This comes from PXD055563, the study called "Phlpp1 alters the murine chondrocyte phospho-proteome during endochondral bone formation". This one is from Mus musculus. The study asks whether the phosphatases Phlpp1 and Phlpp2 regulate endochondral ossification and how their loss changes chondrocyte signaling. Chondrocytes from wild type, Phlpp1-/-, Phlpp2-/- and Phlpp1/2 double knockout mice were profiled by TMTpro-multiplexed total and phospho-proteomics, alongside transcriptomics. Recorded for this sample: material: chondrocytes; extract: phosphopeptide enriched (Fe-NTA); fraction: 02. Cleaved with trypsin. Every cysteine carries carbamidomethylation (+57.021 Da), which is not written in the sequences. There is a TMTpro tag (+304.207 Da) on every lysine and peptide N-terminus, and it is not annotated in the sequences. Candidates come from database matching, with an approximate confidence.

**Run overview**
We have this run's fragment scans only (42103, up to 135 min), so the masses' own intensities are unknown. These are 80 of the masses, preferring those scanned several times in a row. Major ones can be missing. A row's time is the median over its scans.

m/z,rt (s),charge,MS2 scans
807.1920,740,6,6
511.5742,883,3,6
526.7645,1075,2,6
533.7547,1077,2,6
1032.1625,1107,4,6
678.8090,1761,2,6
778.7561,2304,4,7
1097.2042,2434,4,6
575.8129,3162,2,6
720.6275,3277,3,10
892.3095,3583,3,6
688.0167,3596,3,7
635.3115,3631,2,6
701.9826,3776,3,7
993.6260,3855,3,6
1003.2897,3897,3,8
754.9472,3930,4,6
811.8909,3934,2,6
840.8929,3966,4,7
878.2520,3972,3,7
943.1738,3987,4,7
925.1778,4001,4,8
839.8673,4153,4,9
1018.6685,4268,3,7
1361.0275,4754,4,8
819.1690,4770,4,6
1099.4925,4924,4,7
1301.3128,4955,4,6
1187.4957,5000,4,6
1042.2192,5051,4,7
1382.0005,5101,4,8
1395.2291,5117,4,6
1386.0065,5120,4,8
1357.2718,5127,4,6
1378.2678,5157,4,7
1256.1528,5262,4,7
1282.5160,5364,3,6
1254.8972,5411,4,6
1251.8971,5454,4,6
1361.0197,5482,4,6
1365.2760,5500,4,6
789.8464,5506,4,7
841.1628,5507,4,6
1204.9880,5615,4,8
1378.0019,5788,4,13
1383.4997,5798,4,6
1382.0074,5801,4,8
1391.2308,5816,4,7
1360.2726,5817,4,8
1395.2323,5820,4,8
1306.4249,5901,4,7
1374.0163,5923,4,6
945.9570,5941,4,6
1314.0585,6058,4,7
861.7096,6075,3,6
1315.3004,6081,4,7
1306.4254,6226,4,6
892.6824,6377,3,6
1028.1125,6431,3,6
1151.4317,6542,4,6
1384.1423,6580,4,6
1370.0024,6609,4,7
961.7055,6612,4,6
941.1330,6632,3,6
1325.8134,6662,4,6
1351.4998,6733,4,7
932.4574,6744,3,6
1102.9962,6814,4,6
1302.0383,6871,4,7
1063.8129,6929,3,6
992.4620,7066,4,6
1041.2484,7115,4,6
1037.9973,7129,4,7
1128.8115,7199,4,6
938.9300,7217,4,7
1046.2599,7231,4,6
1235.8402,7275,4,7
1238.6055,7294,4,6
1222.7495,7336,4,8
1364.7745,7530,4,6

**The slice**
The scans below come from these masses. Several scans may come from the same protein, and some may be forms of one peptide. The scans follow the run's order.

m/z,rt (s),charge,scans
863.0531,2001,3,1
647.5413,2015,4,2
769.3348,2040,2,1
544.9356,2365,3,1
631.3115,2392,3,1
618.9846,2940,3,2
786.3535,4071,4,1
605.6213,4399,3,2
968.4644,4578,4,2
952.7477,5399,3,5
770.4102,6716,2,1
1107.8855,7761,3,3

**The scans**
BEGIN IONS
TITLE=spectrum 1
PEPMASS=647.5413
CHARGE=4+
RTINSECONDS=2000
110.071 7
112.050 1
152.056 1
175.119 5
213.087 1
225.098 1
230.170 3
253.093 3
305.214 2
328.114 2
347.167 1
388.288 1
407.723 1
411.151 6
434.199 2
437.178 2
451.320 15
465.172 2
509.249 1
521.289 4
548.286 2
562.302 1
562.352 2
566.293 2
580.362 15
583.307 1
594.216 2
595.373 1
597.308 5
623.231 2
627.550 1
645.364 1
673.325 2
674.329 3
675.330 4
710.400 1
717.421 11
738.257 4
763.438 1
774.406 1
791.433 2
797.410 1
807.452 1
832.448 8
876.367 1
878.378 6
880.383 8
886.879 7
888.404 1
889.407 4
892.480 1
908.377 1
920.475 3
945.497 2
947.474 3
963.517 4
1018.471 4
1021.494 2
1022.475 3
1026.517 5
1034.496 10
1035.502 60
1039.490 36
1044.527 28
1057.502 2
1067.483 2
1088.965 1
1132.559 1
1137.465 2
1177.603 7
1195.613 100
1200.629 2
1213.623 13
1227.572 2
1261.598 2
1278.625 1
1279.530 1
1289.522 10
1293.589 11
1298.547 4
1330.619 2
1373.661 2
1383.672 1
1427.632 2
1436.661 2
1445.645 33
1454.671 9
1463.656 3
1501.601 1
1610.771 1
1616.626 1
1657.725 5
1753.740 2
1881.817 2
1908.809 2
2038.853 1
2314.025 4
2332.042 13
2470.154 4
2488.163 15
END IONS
Explained peaks: 451.320 y1, 580.362 y2, 717.421 y3, 832.448 y4, 947.474 y5, 1044.527 y6, 791.433 b4, 920.475 b5, 1035.502 b6, 1132.559 b7, 1261.598 b8, 562.352 y2-H2O, 407.723 y4-H2O^2+, 1026.517 y6-H2O, 1454.671 y10-H3PO4, 645.364 b3-NH3, 774.406 b4-NH3, 1018.471 b6-NH3, 509.249 b6-H2O^2+, 1330.619 b9-H3PO4, 1445.645 b10-H3PO4, 1657.725 b12-H3PO4, 886.879 b13-H3PO4^2+, 2038.853 b15-H3PO4, 763.438 a4, 892.480 a5, 328.114 internal-DPD, 465.172 internal-PDDH, 594.216 internal-PDDHE, 110.071 immonium H, 305.214 whole tag
Rank 1: RSNEEDPES(+79.97)DPDDHEK (99%)
Protein: Intron Large complex component GCFC2 (Gcfc2, Q8BKT3)

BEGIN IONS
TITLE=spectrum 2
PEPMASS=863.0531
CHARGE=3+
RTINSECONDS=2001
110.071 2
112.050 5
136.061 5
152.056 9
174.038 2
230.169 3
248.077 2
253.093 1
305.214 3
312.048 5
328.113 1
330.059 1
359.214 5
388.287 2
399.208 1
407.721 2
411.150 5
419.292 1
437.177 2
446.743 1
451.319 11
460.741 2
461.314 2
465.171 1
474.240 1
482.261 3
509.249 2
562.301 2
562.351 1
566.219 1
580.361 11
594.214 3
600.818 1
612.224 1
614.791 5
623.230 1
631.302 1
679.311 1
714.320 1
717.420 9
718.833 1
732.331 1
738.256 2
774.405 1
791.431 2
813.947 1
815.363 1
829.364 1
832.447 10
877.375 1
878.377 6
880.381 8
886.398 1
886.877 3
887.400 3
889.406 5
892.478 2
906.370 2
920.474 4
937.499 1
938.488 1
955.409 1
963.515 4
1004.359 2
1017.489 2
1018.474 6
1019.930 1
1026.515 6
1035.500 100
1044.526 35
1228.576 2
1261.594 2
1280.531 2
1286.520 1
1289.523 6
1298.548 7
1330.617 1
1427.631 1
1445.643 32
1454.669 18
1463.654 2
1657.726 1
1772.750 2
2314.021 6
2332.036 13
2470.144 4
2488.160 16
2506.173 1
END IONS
The same neutral mass as scan 1, in a different charge state and at about the same time. Recurring here: scan 1's b5, b6, b8, y1, y2, y3, y4 and y6.
Explained peaks: 451.319 y1, 580.361 y2, 717.420 y3, 359.214 y3^2+, 832.447 y4, 474.240 y5^2+, 1044.526 y6, 461.314 b1, 791.431 b4, 920.474 b5, 460.741 b5^2+, 1035.500 b6, 1261.594 b8, 631.302 b8^2+, 562.351 y2-H2O, 407.721 y4-H2O^2+, 1026.515 y6-H2O, 1228.576 y8-H3PO4, 614.791 y8-H3PO4^2+, 679.311 y9-H3PO4^2+, 1454.669 y10-H3PO4, 774.405 b4-NH3, 1017.489 b6-H2O, 1018.474 b6-NH3, 509.249 b6-H2O^2+, 1330.617 b9-H3PO4, 1445.643 b10-H3PO4, 1657.726 b12-H3PO4, 829.364 b12-H3PO4^2+, 1772.750 b13-H3PO4, 886.877 b13-H3PO4^2+, 955.409 b14-H3PO4^2+, 1019.930 b15-H3PO4^2+, 892.478 a5, 253.093 internal-DH, 328.113 internal-DPD, 465.171 internal-PDDH, 594.214 internal-PDDHE, 110.071 immonium H, 305.214 whole tag
Rank 1: RSNEEDPES(+79.97)DPDDHEK (99%)
Protein: Intron Large complex component GCFC2 (Gcfc2, Q8BKT3)

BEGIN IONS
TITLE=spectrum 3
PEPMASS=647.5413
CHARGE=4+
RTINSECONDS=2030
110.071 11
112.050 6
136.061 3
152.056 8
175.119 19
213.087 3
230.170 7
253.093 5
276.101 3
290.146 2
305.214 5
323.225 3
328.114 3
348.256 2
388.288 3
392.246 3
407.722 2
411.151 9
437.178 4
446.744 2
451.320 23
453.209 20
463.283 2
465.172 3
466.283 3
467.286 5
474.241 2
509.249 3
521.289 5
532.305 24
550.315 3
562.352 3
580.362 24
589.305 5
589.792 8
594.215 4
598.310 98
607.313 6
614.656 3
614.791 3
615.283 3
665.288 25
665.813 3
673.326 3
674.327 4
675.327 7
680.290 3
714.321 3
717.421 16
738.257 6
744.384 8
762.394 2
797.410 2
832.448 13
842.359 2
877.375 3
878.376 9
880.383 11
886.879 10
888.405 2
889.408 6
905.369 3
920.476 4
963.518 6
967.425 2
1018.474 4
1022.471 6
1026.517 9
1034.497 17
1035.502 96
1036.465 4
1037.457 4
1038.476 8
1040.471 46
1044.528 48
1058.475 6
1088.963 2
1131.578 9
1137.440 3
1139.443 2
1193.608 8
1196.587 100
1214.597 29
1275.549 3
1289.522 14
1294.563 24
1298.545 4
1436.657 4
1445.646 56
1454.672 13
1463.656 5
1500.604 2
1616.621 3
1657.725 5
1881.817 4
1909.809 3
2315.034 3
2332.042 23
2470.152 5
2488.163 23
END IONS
Same precursor as scan 1. Shared peaks include that scan's b5, b6, y1, y2, y3, y4 and y6.
Explained peaks: 451.320 y1, 580.362 y2, 717.421 y3, 832.448 y4, 474.241 y5^2+, 1044.528 y6, 920.476 b5, 1035.502 b6, 562.352 y2-H2O, 407.722 y4-H2O^2+, 1026.517 y6-H2O, 614.791 y8-H3PO4^2+, 1454.672 y10-H3PO4, 1018.474 b6-NH3, 509.249 b6-H2O^2+, 665.813 b9-H3PO4^2+, 1445.646 b10-H3PO4, 1657.725 b12-H3PO4, 886.879 b13-H3PO4^2+, 1909.809 b14-H3PO4, 328.114 internal-DPD, 465.172 internal-PDDH, 594.215 internal-PDDHE, 110.071 immonium H, 305.214 whole tag
Rank 1: RSNEEDPES(+79.97)DPDDHEK (99%)
Protein: Intron Large complex component GCFC2 (Gcfc2, Q8BKT3)

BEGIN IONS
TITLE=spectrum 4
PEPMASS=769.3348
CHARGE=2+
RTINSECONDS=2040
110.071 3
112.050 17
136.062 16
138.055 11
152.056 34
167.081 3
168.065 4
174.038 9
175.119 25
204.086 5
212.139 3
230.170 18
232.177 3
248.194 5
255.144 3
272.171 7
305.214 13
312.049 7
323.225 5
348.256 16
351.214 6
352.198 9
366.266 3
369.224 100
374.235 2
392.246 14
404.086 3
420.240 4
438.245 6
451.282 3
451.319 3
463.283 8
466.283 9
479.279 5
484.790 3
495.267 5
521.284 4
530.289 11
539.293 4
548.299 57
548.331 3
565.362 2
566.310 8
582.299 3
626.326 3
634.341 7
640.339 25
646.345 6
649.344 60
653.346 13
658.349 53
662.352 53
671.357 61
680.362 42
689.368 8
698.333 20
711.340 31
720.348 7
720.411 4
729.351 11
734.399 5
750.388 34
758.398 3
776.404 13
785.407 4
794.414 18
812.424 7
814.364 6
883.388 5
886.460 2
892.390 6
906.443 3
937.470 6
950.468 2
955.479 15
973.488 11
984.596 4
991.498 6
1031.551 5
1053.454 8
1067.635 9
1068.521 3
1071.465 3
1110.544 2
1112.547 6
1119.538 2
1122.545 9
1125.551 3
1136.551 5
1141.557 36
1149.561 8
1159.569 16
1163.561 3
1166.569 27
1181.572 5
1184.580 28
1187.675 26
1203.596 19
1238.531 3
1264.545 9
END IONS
Explained peaks: 175.119 y1, 272.171 y2, 369.224 y3, 892.390 y8, 392.246 b1, 479.279 b2, 814.364 b5, 255.144 y2-NH3, 351.214 y3-H2O, 352.198 y3-NH3, 438.245 y4-H3PO4, 539.293 y5-H3PO4, 626.326 y6-H3PO4, 794.414 y8-H3PO4, 548.299 b3-H3PO4, 883.388 b6-H2O, 1071.465 b8-H3PO4, 451.282 a2, 720.348 precursor-H3PO4^2+, 305.214 whole tag
Rank 1: SSS(+79.97)PASTS(+79.97)PPR (95%)
Protein: T-complex protein 11-like protein 2 (Tcp11l2, Q8K1H7)

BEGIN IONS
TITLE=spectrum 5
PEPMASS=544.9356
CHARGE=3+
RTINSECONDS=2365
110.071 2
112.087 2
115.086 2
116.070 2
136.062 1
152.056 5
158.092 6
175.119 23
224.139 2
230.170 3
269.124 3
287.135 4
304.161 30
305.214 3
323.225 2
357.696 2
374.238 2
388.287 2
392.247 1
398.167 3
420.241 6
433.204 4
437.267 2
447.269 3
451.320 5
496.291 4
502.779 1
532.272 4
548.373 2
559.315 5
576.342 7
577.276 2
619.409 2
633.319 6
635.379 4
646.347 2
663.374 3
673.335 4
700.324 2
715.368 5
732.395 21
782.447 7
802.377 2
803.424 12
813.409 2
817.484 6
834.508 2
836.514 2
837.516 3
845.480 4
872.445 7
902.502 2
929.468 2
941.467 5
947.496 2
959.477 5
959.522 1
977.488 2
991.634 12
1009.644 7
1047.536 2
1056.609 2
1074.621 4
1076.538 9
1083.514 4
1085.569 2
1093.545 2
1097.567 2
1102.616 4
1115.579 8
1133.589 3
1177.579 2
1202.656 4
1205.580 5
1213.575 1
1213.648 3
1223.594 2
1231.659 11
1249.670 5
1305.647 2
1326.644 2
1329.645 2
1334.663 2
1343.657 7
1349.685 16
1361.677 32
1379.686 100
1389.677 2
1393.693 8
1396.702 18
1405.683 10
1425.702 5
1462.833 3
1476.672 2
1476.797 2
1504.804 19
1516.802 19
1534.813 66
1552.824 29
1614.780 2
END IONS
Explained peaks: 175.119 y1, 304.161 y2, 433.204 y3, 532.272 y4, 633.319 y5, 803.424 y7, 420.241 b1, 576.342 b2, 663.374 b3, 1329.645 b9, 158.092 y1-NH3, 287.135 y2-NH3, 872.445 y8-H3PO4, 959.477 y9-H3PO4, 1115.579 y10-H3PO4, 559.315 b2-NH3, 646.347 b3-NH3, 732.395 b4-H3PO4, 845.480 b5-H3PO4, 902.502 b6-H3PO4, 1083.514 b7-H2O, 1102.616 b8-H3PO4, 1231.659 b9-H3PO4, 392.247 a1, 635.379 a3, 112.087 immonium R-NH3, 305.214 whole tag
Rank 1: DRSS(+79.97)IGTVEER (99%)
Protein: Sesquipedalian-2 (Pheta2, Q14B98)

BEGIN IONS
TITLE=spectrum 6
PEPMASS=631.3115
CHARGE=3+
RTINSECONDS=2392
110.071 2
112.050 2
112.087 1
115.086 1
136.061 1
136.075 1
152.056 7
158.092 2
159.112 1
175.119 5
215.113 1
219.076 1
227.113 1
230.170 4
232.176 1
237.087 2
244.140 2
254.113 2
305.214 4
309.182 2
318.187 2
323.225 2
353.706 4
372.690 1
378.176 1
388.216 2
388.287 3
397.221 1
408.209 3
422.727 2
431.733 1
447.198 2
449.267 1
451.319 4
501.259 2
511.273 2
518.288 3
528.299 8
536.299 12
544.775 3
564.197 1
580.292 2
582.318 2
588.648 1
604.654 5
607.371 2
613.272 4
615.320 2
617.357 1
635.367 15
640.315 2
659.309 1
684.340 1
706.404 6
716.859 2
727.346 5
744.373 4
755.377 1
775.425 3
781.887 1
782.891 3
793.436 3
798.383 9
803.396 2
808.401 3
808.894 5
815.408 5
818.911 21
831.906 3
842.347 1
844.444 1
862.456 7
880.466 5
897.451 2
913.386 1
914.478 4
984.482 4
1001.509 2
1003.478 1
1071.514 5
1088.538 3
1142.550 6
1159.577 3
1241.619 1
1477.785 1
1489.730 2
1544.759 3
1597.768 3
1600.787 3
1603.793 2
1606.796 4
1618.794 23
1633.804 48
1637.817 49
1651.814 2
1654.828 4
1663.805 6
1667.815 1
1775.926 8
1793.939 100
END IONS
Explained peaks: 175.119 y1, 842.347 y6, 913.386 y7, 449.267 b2, 536.299 b3, 635.367 b4, 706.404 b5, 793.436 b6, 880.466 b7, 158.092 y1-NH3, 244.140 y2-H3PO4, 528.299 y4-H3PO4, 744.373 y6-H3PO4, 372.690 y6-H3PO4^2+, 815.408 y7-H3PO4, 408.209 y7-H3PO4^2+, 914.478 y8-H3PO4, 1001.509 y9-H3PO4, 501.259 y9-H3PO4^2+, 1088.538 y10-H3PO4, 544.775 y10-H3PO4^2+, 1159.577 y11-H3PO4, 580.292 y11-H3PO4^2+, 716.859 y14-H3PO4^2+, 518.288 b3-H2O, 617.357 b4-H2O, 775.425 b6-H2O, 862.456 b7-H2O, 607.371 a4, 112.087 immonium R-NH3, 305.214 whole tag
Rank 1: GSSVASSVASEQRS(+79.97)R (98%)
Protein: MKIAA0297 protein (Tecpr2, Q6ZQE1)

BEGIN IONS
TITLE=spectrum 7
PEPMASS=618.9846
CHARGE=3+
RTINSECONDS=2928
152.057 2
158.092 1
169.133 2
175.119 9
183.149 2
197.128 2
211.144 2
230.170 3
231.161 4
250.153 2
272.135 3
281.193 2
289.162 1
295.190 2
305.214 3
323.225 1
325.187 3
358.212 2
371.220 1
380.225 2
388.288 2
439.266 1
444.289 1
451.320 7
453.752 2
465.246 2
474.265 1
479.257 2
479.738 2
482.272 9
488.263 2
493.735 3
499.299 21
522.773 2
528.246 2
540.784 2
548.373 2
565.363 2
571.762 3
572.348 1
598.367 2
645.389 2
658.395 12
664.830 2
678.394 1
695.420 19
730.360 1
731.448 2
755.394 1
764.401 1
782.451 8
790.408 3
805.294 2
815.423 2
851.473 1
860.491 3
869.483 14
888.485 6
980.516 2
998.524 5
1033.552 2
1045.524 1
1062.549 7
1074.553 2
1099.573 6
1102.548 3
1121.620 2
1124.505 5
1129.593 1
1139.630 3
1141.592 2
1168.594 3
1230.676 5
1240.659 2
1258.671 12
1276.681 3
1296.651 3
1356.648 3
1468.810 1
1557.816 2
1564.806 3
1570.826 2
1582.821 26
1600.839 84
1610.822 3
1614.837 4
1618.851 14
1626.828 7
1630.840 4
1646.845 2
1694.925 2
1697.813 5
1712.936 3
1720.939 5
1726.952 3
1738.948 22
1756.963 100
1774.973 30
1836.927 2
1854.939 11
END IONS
Explained peaks: 175.119 y1, 289.162 y2, 499.299 y4, 250.153 y4^2+, 598.367 y5, 695.420 y6, 782.451 y7, 869.483 y8, 998.524 y9, 1099.573 y10, 231.161 b1^2+, 295.190 b2^2+, 493.735 b5^2+, 1356.648 b9, 158.092 y1-NH3, 272.135 y2-NH3, 482.272 y4-NH3, 678.394 y6-NH3, 851.473 y8-H2O, 980.516 y9-H2O, 1168.594 y11-H3PO4, 1296.651 y12-H3PO4, 572.348 b2-NH3, 658.395 b3-H3PO4, 380.225 b4-H3PO4^2+, 888.485 b5-H3PO4, 488.263 b6-H3PO4^2+, 528.246 b6-H2O^2+, 1062.549 b7-H3PO4, 571.762 b7-H2O^2+, 1258.671 b9-H3PO4, 1468.810 b11-H3PO4, 1854.939 precursor, 325.187 internal-PLN, 305.214 whole tag
Rank 1: RQS(+79.97)TESSPVPLNR (98%)
Protein: Bromodomain adjacent to zinc finger domain protein 1A (Baz1a, O88379)

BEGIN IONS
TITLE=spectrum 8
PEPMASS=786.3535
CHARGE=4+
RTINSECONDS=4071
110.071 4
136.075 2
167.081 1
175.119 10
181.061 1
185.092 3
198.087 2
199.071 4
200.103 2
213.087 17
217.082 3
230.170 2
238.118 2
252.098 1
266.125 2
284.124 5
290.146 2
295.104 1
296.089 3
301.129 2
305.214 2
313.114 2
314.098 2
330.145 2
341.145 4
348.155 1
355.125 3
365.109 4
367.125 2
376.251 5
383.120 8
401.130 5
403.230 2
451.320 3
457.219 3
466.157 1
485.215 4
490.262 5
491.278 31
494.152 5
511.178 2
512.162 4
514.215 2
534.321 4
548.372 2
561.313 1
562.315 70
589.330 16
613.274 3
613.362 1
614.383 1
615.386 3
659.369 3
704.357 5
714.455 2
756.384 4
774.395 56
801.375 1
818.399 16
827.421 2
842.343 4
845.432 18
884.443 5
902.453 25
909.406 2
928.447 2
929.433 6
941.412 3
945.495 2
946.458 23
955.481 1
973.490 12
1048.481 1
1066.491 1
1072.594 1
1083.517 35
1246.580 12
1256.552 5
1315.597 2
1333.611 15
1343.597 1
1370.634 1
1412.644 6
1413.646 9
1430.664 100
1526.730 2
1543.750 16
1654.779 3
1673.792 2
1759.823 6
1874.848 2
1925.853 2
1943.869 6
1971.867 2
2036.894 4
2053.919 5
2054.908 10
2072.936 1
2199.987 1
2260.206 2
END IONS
Explained peaks: 175.119 y1, 290.146 y2, 403.230 y3, 490.262 y4, 589.330 y5, 704.357 y6, 818.399 y7, 946.458 y8, 1083.517 y9, 1246.580 y10, 1333.611 y11, 1430.664 y12, 1543.750 y13, 1759.823 y15, 1874.848 y16, 376.251 b1, 491.278 b2, 562.315 b3, 659.369 b4, 774.395 b5, 845.432 b6, 902.453 b7, 973.490 b8, 801.375 y7-NH3, 928.447 y8-H2O, 929.433 y8-NH3, 1066.491 y9-NH3, 1315.597 y11-H2O, 1412.644 y12-H2O, 1413.646 y12-NH3, 1526.730 y13-NH3, 1654.779 y14-H2O, 1943.869 y17-H3PO4, 2199.987 y20-H3PO4, 756.384 b5-H2O, 827.421 b6-H2O, 884.443 b7-H2O, 955.481 b8-H2O, 534.321 a3, 945.495 a8, 167.081 internal-PS-H2O, 185.092 internal-PS, 199.071 internal-SE-H2O, 200.103 internal-AQ, 213.087 internal-PD, 217.082 internal-SE, 266.125 internal-HQ, 284.124 internal-DAP, 301.129 internal-YH, 330.145 internal-PSY-H2O, 341.145 internal-PDAG, 348.155 internal-PSY, 485.215 internal-PSYH, 613.274 internal-PSYHQ, 110.071 immonium H, 136.075 immonium Y, 305.214 whole tag
Rank 1: ADAPDAGAQS(+79.97)DSELPSYHQNDVSLDR (95%)
Protein: Golgi-specific brefeldin A-resistance guanine nucleotide exchange factor 1 (Gbf1, Q6DFZ1)

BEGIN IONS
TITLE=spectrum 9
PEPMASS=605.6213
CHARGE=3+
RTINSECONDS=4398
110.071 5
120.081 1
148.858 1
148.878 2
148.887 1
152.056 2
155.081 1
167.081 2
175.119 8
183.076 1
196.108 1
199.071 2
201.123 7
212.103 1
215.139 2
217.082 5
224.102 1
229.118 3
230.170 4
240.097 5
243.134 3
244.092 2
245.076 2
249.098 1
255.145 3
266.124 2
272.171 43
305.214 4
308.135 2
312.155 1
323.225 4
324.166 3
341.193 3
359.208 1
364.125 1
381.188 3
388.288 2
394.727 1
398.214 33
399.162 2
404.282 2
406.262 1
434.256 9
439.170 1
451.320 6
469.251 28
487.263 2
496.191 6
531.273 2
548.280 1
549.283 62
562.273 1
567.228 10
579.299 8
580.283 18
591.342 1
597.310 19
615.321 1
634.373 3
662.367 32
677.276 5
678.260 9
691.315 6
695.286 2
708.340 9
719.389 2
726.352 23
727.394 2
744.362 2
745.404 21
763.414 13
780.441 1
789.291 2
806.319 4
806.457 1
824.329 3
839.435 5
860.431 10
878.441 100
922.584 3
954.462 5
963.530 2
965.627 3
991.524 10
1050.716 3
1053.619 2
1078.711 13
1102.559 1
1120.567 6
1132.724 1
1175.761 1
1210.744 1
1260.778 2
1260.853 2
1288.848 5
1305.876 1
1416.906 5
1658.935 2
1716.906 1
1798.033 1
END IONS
Explained peaks: 175.119 y1, 272.171 y2, 439.170 y3, 496.191 y4, 567.228 y5, 695.286 y6, 824.329 y7, 434.256 b1, 549.283 b2, 662.367 b3, 763.414 b4, 878.441 b5, 991.524 b6, 1120.567 b7, 255.145 y2-NH3, 341.193 y3-H3PO4, 398.214 y4-H3PO4, 469.251 y5-H3PO4, 597.310 y6-H3PO4, 677.276 y6-H2O, 678.260 y6-NH3, 726.352 y7-H3PO4, 806.319 y7-H2O, 839.435 y8-H3PO4, 954.462 y9-H3PO4, 531.273 b2-H2O, 745.404 b4-H2O, 860.431 b5-H2O, 1102.559 b7-H2O, 406.262 a1, 634.373 a3, 963.530 a6, 199.071 internal-TD-H2O, 201.123 internal-DL-CO, 215.139 internal-LT, 217.082 internal-TD, 229.118 internal-DL, 243.134 internal-LE, 305.214 whole tag
Rank 1: EDLTDLEQAGS(+79.97)PR (99%)
Protein: Golgi-specific brefeldin A-resistance guanine nucleotide exchange factor 1 (Gbf1, Q6DFZ1)

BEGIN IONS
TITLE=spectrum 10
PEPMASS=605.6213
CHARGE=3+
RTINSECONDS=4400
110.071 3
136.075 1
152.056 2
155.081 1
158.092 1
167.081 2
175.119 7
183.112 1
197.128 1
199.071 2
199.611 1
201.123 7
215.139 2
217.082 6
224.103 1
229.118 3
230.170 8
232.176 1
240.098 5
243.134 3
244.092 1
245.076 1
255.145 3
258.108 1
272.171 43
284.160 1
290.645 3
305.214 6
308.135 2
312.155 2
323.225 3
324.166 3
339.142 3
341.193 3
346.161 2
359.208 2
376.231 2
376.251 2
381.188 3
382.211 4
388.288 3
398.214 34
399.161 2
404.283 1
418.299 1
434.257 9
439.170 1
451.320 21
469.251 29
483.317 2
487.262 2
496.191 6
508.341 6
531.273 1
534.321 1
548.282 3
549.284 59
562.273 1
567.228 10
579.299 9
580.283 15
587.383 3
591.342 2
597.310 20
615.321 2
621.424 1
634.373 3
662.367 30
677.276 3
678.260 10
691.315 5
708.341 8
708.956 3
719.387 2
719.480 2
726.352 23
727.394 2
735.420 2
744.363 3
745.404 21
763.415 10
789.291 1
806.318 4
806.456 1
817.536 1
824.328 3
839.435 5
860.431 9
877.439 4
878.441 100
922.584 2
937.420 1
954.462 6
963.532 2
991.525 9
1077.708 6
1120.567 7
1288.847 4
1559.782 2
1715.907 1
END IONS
Same precursor as scan 9 and at about the same time. Recurring here: that scan's b6, b7, y1, y2, y3, y4, y5 and y7.
Explained peaks: 175.119 y1, 272.171 y2, 439.170 y3, 496.191 y4, 567.228 y5, 824.328 y7, 937.420 y8, 434.257 b1, 549.284 b2, 662.367 b3, 763.415 b4, 878.441 b5, 991.525 b6, 1120.567 b7, 158.092 y1-NH3, 255.145 y2-NH3, 341.193 y3-H3PO4, 398.214 y4-H3PO4, 199.611 y4-H3PO4^2+, 469.251 y5-H3PO4, 597.310 y6-H3PO4, 677.276 y6-H2O, 678.260 y6-NH3, 339.142 y6-H2O^2+, 726.352 y7-H3PO4, 806.318 y7-H2O, 839.435 y8-H3PO4, 954.462 y9-H3PO4, 531.273 b2-H2O, 745.404 b4-H2O, 860.431 b5-H2O, 634.373 a3, 735.420 a4, 963.532 a6, 197.128 internal-LT-H2O, 199.071 internal-TD-H2O, 201.123 internal-DL-CO, 215.139 internal-LT, 217.082 internal-TD, 229.118 internal-DL, 240.098 internal-EQ-H2O, 243.134 internal-LE, 258.108 internal-EQ, 305.214 whole tag
Rank 1: EDLTDLEQAGS(+79.97)PR (99%)
Protein: Golgi-specific brefeldin A-resistance guanine nucleotide exchange factor 1 (Gbf1, Q6DFZ1)

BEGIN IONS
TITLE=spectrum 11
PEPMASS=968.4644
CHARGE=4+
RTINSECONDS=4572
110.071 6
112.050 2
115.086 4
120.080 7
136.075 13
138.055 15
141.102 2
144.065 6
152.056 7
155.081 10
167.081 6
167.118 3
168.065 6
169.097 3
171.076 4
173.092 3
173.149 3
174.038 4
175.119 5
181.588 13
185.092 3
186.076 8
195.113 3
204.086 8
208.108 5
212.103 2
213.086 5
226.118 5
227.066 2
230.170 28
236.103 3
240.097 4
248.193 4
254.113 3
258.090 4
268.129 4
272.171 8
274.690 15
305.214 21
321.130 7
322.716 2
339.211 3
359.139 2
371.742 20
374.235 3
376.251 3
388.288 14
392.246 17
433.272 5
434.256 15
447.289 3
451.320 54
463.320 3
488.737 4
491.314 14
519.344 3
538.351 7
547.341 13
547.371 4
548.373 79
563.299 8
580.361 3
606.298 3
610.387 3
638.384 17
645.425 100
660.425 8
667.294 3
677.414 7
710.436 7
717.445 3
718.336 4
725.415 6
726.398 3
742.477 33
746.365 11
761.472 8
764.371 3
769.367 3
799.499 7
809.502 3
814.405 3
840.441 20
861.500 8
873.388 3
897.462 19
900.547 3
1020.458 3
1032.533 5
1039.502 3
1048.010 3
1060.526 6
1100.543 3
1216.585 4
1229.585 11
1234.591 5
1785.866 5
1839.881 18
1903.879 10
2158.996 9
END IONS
Explained peaks: 451.320 y1, 548.373 y2, 274.690 y2^2+, 645.425 y3, 742.477 y4, 371.742 y4^2+, 799.499 y5, 900.547 y6, 392.246 b1, 491.314 b2, 638.384 b3, 725.415 b4, 840.441 b5, 897.462 b6, 463.320 a2, 610.387 a3, 155.081 internal-PG, 167.081 internal-SP-H2O, 167.118 internal-PP-CO, 173.092 internal-TA, 185.092 internal-SP, 195.113 internal-PP, 213.086 internal-PD, 120.080 immonium F, 136.075 immonium Y, 305.214 whole tag
Rank 1: SVFSN(+0.98)GY(+79.97)SSPGM(+15.99)RPDVSSPPSSSSTATGPPPK (90%)
Protein: Glucocorticoid receptor (Nr3c1, P06537)

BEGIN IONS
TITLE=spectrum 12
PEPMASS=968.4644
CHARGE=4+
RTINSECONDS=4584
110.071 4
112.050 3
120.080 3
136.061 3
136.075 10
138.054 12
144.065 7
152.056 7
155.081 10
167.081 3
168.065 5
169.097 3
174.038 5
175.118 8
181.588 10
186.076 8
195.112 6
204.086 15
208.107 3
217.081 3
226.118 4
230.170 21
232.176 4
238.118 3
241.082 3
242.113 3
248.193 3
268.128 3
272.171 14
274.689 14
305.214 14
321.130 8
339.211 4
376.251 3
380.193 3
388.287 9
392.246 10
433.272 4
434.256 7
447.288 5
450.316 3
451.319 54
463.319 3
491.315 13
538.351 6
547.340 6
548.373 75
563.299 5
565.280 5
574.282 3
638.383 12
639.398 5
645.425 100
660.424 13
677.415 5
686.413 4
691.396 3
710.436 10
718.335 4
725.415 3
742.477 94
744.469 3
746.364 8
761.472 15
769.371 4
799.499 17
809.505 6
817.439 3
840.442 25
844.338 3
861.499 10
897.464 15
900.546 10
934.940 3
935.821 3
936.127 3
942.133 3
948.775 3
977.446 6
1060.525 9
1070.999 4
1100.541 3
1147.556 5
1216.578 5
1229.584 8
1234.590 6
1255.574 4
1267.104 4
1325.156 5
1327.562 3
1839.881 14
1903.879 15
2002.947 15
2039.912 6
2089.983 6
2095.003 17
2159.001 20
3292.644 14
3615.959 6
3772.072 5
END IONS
Same precursor as scan 11 and at about the same time. A modification may sit on another residue here, which would move the fragments between the two sites. Recurring here: scan 11's b6, y1, y2, y2^2+, y3, y4, y5 and y6.
Explained peaks: 451.319 y1, 548.373 y2, 274.689 y2^2+, 645.425 y3, 742.477 y4, 799.499 y5, 900.546 y6, 392.246 b1, 491.315 b2, 638.383 b3, 725.415 b4, 840.442 b5, 897.464 b6, 1060.525 b7, 1147.556 b8, 1234.590 b9, 1903.879 b15, 2002.947 b16, 1216.578 b9-H2O, 1839.881 b15-CH4SO, 2159.001 b18-H3PO4, 463.319 a2, 155.081 internal-PG, 195.112 internal-PP, 242.113 internal-SPG, 120.080 immonium F, 136.075 immonium Y, 305.214 whole tag
Rank 1: SVFSN(+0.98)GYSSPGM(+15.99)RPDVS(+79.97)SPPSSSSTATGPPPK (90%)
Protein: Glucocorticoid receptor (Nr3c1, P06537)

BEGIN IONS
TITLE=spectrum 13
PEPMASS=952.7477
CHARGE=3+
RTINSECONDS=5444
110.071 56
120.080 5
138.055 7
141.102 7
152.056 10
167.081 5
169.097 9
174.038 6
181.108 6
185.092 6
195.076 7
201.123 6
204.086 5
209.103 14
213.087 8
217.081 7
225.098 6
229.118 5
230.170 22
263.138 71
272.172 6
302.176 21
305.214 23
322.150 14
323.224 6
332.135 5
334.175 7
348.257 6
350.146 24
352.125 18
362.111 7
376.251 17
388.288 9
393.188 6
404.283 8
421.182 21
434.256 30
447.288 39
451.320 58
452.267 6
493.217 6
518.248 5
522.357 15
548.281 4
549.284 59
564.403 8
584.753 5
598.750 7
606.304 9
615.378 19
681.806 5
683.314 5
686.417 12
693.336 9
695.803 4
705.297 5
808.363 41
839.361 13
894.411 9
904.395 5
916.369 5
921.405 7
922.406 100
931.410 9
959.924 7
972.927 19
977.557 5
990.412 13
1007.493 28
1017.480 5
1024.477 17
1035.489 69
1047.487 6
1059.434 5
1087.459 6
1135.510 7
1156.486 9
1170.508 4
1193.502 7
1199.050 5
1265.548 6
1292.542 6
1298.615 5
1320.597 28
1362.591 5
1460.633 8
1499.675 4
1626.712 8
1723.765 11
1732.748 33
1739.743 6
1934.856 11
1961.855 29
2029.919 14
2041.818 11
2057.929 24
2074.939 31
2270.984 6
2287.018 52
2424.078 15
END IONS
Explained peaks: no ion series assigned
Rank 1: not identified

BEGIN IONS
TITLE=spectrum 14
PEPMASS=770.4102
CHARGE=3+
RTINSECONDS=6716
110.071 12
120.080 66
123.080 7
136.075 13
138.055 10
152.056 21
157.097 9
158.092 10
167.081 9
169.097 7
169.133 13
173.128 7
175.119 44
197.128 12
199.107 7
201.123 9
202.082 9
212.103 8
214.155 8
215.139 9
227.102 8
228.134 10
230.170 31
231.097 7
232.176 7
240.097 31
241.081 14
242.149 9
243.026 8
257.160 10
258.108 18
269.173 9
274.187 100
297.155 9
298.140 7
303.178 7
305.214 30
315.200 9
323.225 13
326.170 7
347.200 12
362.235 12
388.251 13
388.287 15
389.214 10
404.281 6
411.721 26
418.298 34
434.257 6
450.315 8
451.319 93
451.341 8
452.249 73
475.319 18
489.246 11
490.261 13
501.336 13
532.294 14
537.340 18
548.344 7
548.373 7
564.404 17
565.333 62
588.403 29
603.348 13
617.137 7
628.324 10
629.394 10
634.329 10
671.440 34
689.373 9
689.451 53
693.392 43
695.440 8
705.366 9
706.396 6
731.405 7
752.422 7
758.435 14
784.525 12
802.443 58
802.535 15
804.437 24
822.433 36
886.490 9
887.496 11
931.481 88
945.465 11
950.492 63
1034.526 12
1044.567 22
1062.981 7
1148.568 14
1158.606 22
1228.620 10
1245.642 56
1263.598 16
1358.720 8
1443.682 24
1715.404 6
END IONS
Explained peaks: 175.119 y1, 634.329 y4, 705.366 y5, 804.437 y6, 1034.526 y8, 1148.568 y9, 1263.598 y10, 362.235 b1, 475.319 b2, 588.403 b3, 689.451 b4, 802.535 b5, 158.092 y1-NH3, 489.246 y3-NH3, 1443.682 y12-CH4SO, 671.440 b4-H2O, 784.525 b5-H2O, 1358.720 b10-H2O, 305.214 whole tag
Rank 1: GLLTIPM(+15.99)DNTEVAQW(+31.99)LR (85%); else something unlisted (15%)
Protein: Golgi-specific brefeldin A-resistance guanine nucleotide exchange factor 1 (Gbf1, Q6DFZ1)

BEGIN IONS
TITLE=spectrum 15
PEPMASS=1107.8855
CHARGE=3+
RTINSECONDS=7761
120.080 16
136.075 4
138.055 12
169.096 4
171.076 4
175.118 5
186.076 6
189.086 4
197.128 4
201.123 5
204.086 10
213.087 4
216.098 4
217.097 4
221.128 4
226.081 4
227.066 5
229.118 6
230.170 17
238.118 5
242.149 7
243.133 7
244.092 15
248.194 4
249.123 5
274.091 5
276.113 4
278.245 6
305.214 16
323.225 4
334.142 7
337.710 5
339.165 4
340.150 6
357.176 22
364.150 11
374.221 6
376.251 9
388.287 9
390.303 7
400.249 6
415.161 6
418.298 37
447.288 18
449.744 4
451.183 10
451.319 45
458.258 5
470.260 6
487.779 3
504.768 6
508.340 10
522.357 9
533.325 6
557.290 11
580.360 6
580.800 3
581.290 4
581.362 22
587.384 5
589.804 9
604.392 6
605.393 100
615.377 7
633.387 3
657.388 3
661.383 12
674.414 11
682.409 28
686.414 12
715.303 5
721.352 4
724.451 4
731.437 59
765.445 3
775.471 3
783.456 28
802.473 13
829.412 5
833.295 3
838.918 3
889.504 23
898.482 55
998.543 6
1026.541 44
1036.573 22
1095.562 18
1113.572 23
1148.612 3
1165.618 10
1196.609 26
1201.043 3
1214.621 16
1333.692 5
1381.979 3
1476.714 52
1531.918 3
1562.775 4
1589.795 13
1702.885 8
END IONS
Explained peaks: 451.319 y1, 508.340 y2, 605.393 y3, 829.412 y5, 418.298 b1, 581.362 b2, 682.409 b3, 783.456 b4, 898.482 b5, 1026.541 b6, 1113.572 b7, 1214.621 b8, 1476.714 b10, 1589.795 b11, 1702.885 b12, 587.384 y3-H2O, 674.414 y4-H3PO4, 337.710 y4-H3PO4^2+, 731.437 y5-H3PO4, 802.473 y6-H3PO4, 889.504 y7-H3PO4, 1036.573 y8-H3PO4, 1165.618 y9-H3PO4, 765.445 b4-H2O, 1095.562 b7-H2O, 1196.609 b8-H2O, 390.303 a1, 998.543 a6, 171.076 internal-ST-H2O, 189.086 internal-ST, 201.123 internal-DI-CO, 216.098 internal-QS, 221.128 internal-TF-CO, 229.118 internal-DI, 242.149 internal-LQ, 243.133 internal-LE, 244.092 internal-DQ, 249.123 internal-TF, 357.176 internal-LQD, 364.150 internal-TFD, 451.183 internal-STFD, 470.260 internal-DILQ, 120.080 immonium F, 136.075 immonium Y, 305.214 whole tag
Rank 1: LYTTDQSTFDILQDLEFSAGS(+79.97)PGK (99%)
Protein: Glucocorticoid receptor (Nr3c1, P06537)

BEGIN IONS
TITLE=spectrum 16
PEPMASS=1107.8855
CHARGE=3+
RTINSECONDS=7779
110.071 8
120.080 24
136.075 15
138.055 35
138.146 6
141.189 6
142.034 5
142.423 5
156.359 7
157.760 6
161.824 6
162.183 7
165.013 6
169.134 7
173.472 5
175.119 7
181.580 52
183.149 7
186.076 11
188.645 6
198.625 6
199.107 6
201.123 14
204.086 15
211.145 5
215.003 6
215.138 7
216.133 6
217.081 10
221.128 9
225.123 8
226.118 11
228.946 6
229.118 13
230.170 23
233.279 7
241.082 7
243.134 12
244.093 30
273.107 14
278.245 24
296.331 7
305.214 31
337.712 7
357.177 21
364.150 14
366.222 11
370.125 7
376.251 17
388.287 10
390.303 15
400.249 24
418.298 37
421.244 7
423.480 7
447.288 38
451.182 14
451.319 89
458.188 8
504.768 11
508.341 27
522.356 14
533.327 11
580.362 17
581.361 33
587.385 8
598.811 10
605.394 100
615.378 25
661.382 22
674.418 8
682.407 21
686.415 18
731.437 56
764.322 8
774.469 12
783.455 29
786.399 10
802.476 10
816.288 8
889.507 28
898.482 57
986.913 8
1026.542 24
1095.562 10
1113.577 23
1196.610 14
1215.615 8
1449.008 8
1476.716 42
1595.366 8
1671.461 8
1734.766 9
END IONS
Same precursor as scan 15 and at about the same time. The peaks in common include scan 15's b4, b5, b6, b7, b10, y1, y2 and y3.
Explained peaks: 451.319 y1, 508.341 y2, 605.394 y3, 418.298 b1, 581.361 b2, 682.407 b3, 783.455 b4, 898.482 b5, 1026.542 b6, 1113.577 b7, 1476.716 b10, 587.385 y3-H2O, 674.418 y4-H3PO4, 337.712 y4-H3PO4^2+, 731.437 y5-H3PO4, 366.222 y5-H3PO4^2+, 802.476 y6-H3PO4, 889.507 y7-H3PO4, 1095.562 b7-H2O, 1196.610 b8-H2O, 390.303 a1, 201.123 internal-DI-CO, 215.138 internal-LE-CO, 217.081 internal-TD, 225.123 internal-LE-H2O, 229.118 internal-DI, 243.134 internal-LE, 244.093 internal-DQ, 357.177 internal-LQD, 364.150 internal-TFD, 451.182 internal-STFD, 120.080 immonium F, 136.075 immonium Y, 305.214 whole tag
Rank 1: LYTTDQSTFDILQDLEFSAGS(+79.97)PGK (99%)
Protein: Glucocorticoid receptor (Nr3c1, P06537)

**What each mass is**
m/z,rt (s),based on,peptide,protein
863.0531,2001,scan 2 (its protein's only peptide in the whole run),RSNEEDPES(+79.97)DPDDHEK,Gcfc2 (rests on one peptide)
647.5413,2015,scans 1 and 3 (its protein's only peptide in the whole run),RSNEEDPES(+79.97)DPDDHEK,Gcfc2 (rests on one peptide)
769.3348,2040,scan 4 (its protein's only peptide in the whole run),SSS(+79.97)PASTS(+79.97)PPR,Tcp11l2 (rests on one peptide)
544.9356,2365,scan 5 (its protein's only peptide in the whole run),DRSS(+79.97)IGTVEER,Pheta2 (rests on one peptide)
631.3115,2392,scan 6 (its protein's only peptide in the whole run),GSSVASSVASEQRS(+79.97)R,Tecpr2 (rests on one peptide)
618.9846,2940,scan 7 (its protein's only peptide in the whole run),RQS(+79.97)TESSPVPLNR,Baz1a (rests on one peptide)
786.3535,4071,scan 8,ADAPDAGAQS(+79.97)DSELPSYHQNDVSLDR,Gbf1
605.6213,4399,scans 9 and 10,EDLTDLEQAGS(+79.97)PR,Gbf1
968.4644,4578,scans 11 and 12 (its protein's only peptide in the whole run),SVFSN(+0.98)GYSSPGM(+15.99)RPDVS(+79.97)SPPSSSSTATGPPPK,Nr3c1 (rests on one peptide)
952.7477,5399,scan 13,unknown,-
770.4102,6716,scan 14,GLLTIPM(+15.99)DNTEVAQW(+31.99)LR,Gbf1
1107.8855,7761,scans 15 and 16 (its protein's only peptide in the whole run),LYTTDQSTFDILQDLEFSAGS(+79.97)PGK,Nr3c1 (rests on one peptide)

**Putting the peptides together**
- Scans 8, 9, 10 and 14: 3 peptides of Golgi-specific brefeldin A-resistance guanine nucleotide exchange factor 1 (Gbf1, Q6DFZ1). These scans cover residues 304-316, 725-741 and 1289-1314 of its 1861 residues.
- Scans 11, 12, 15 and 16: 2 peptides of Glucocorticoid receptor (Nr3c1, P06537). These scans cover residues 201-224 and 404-435 of its 792 residues.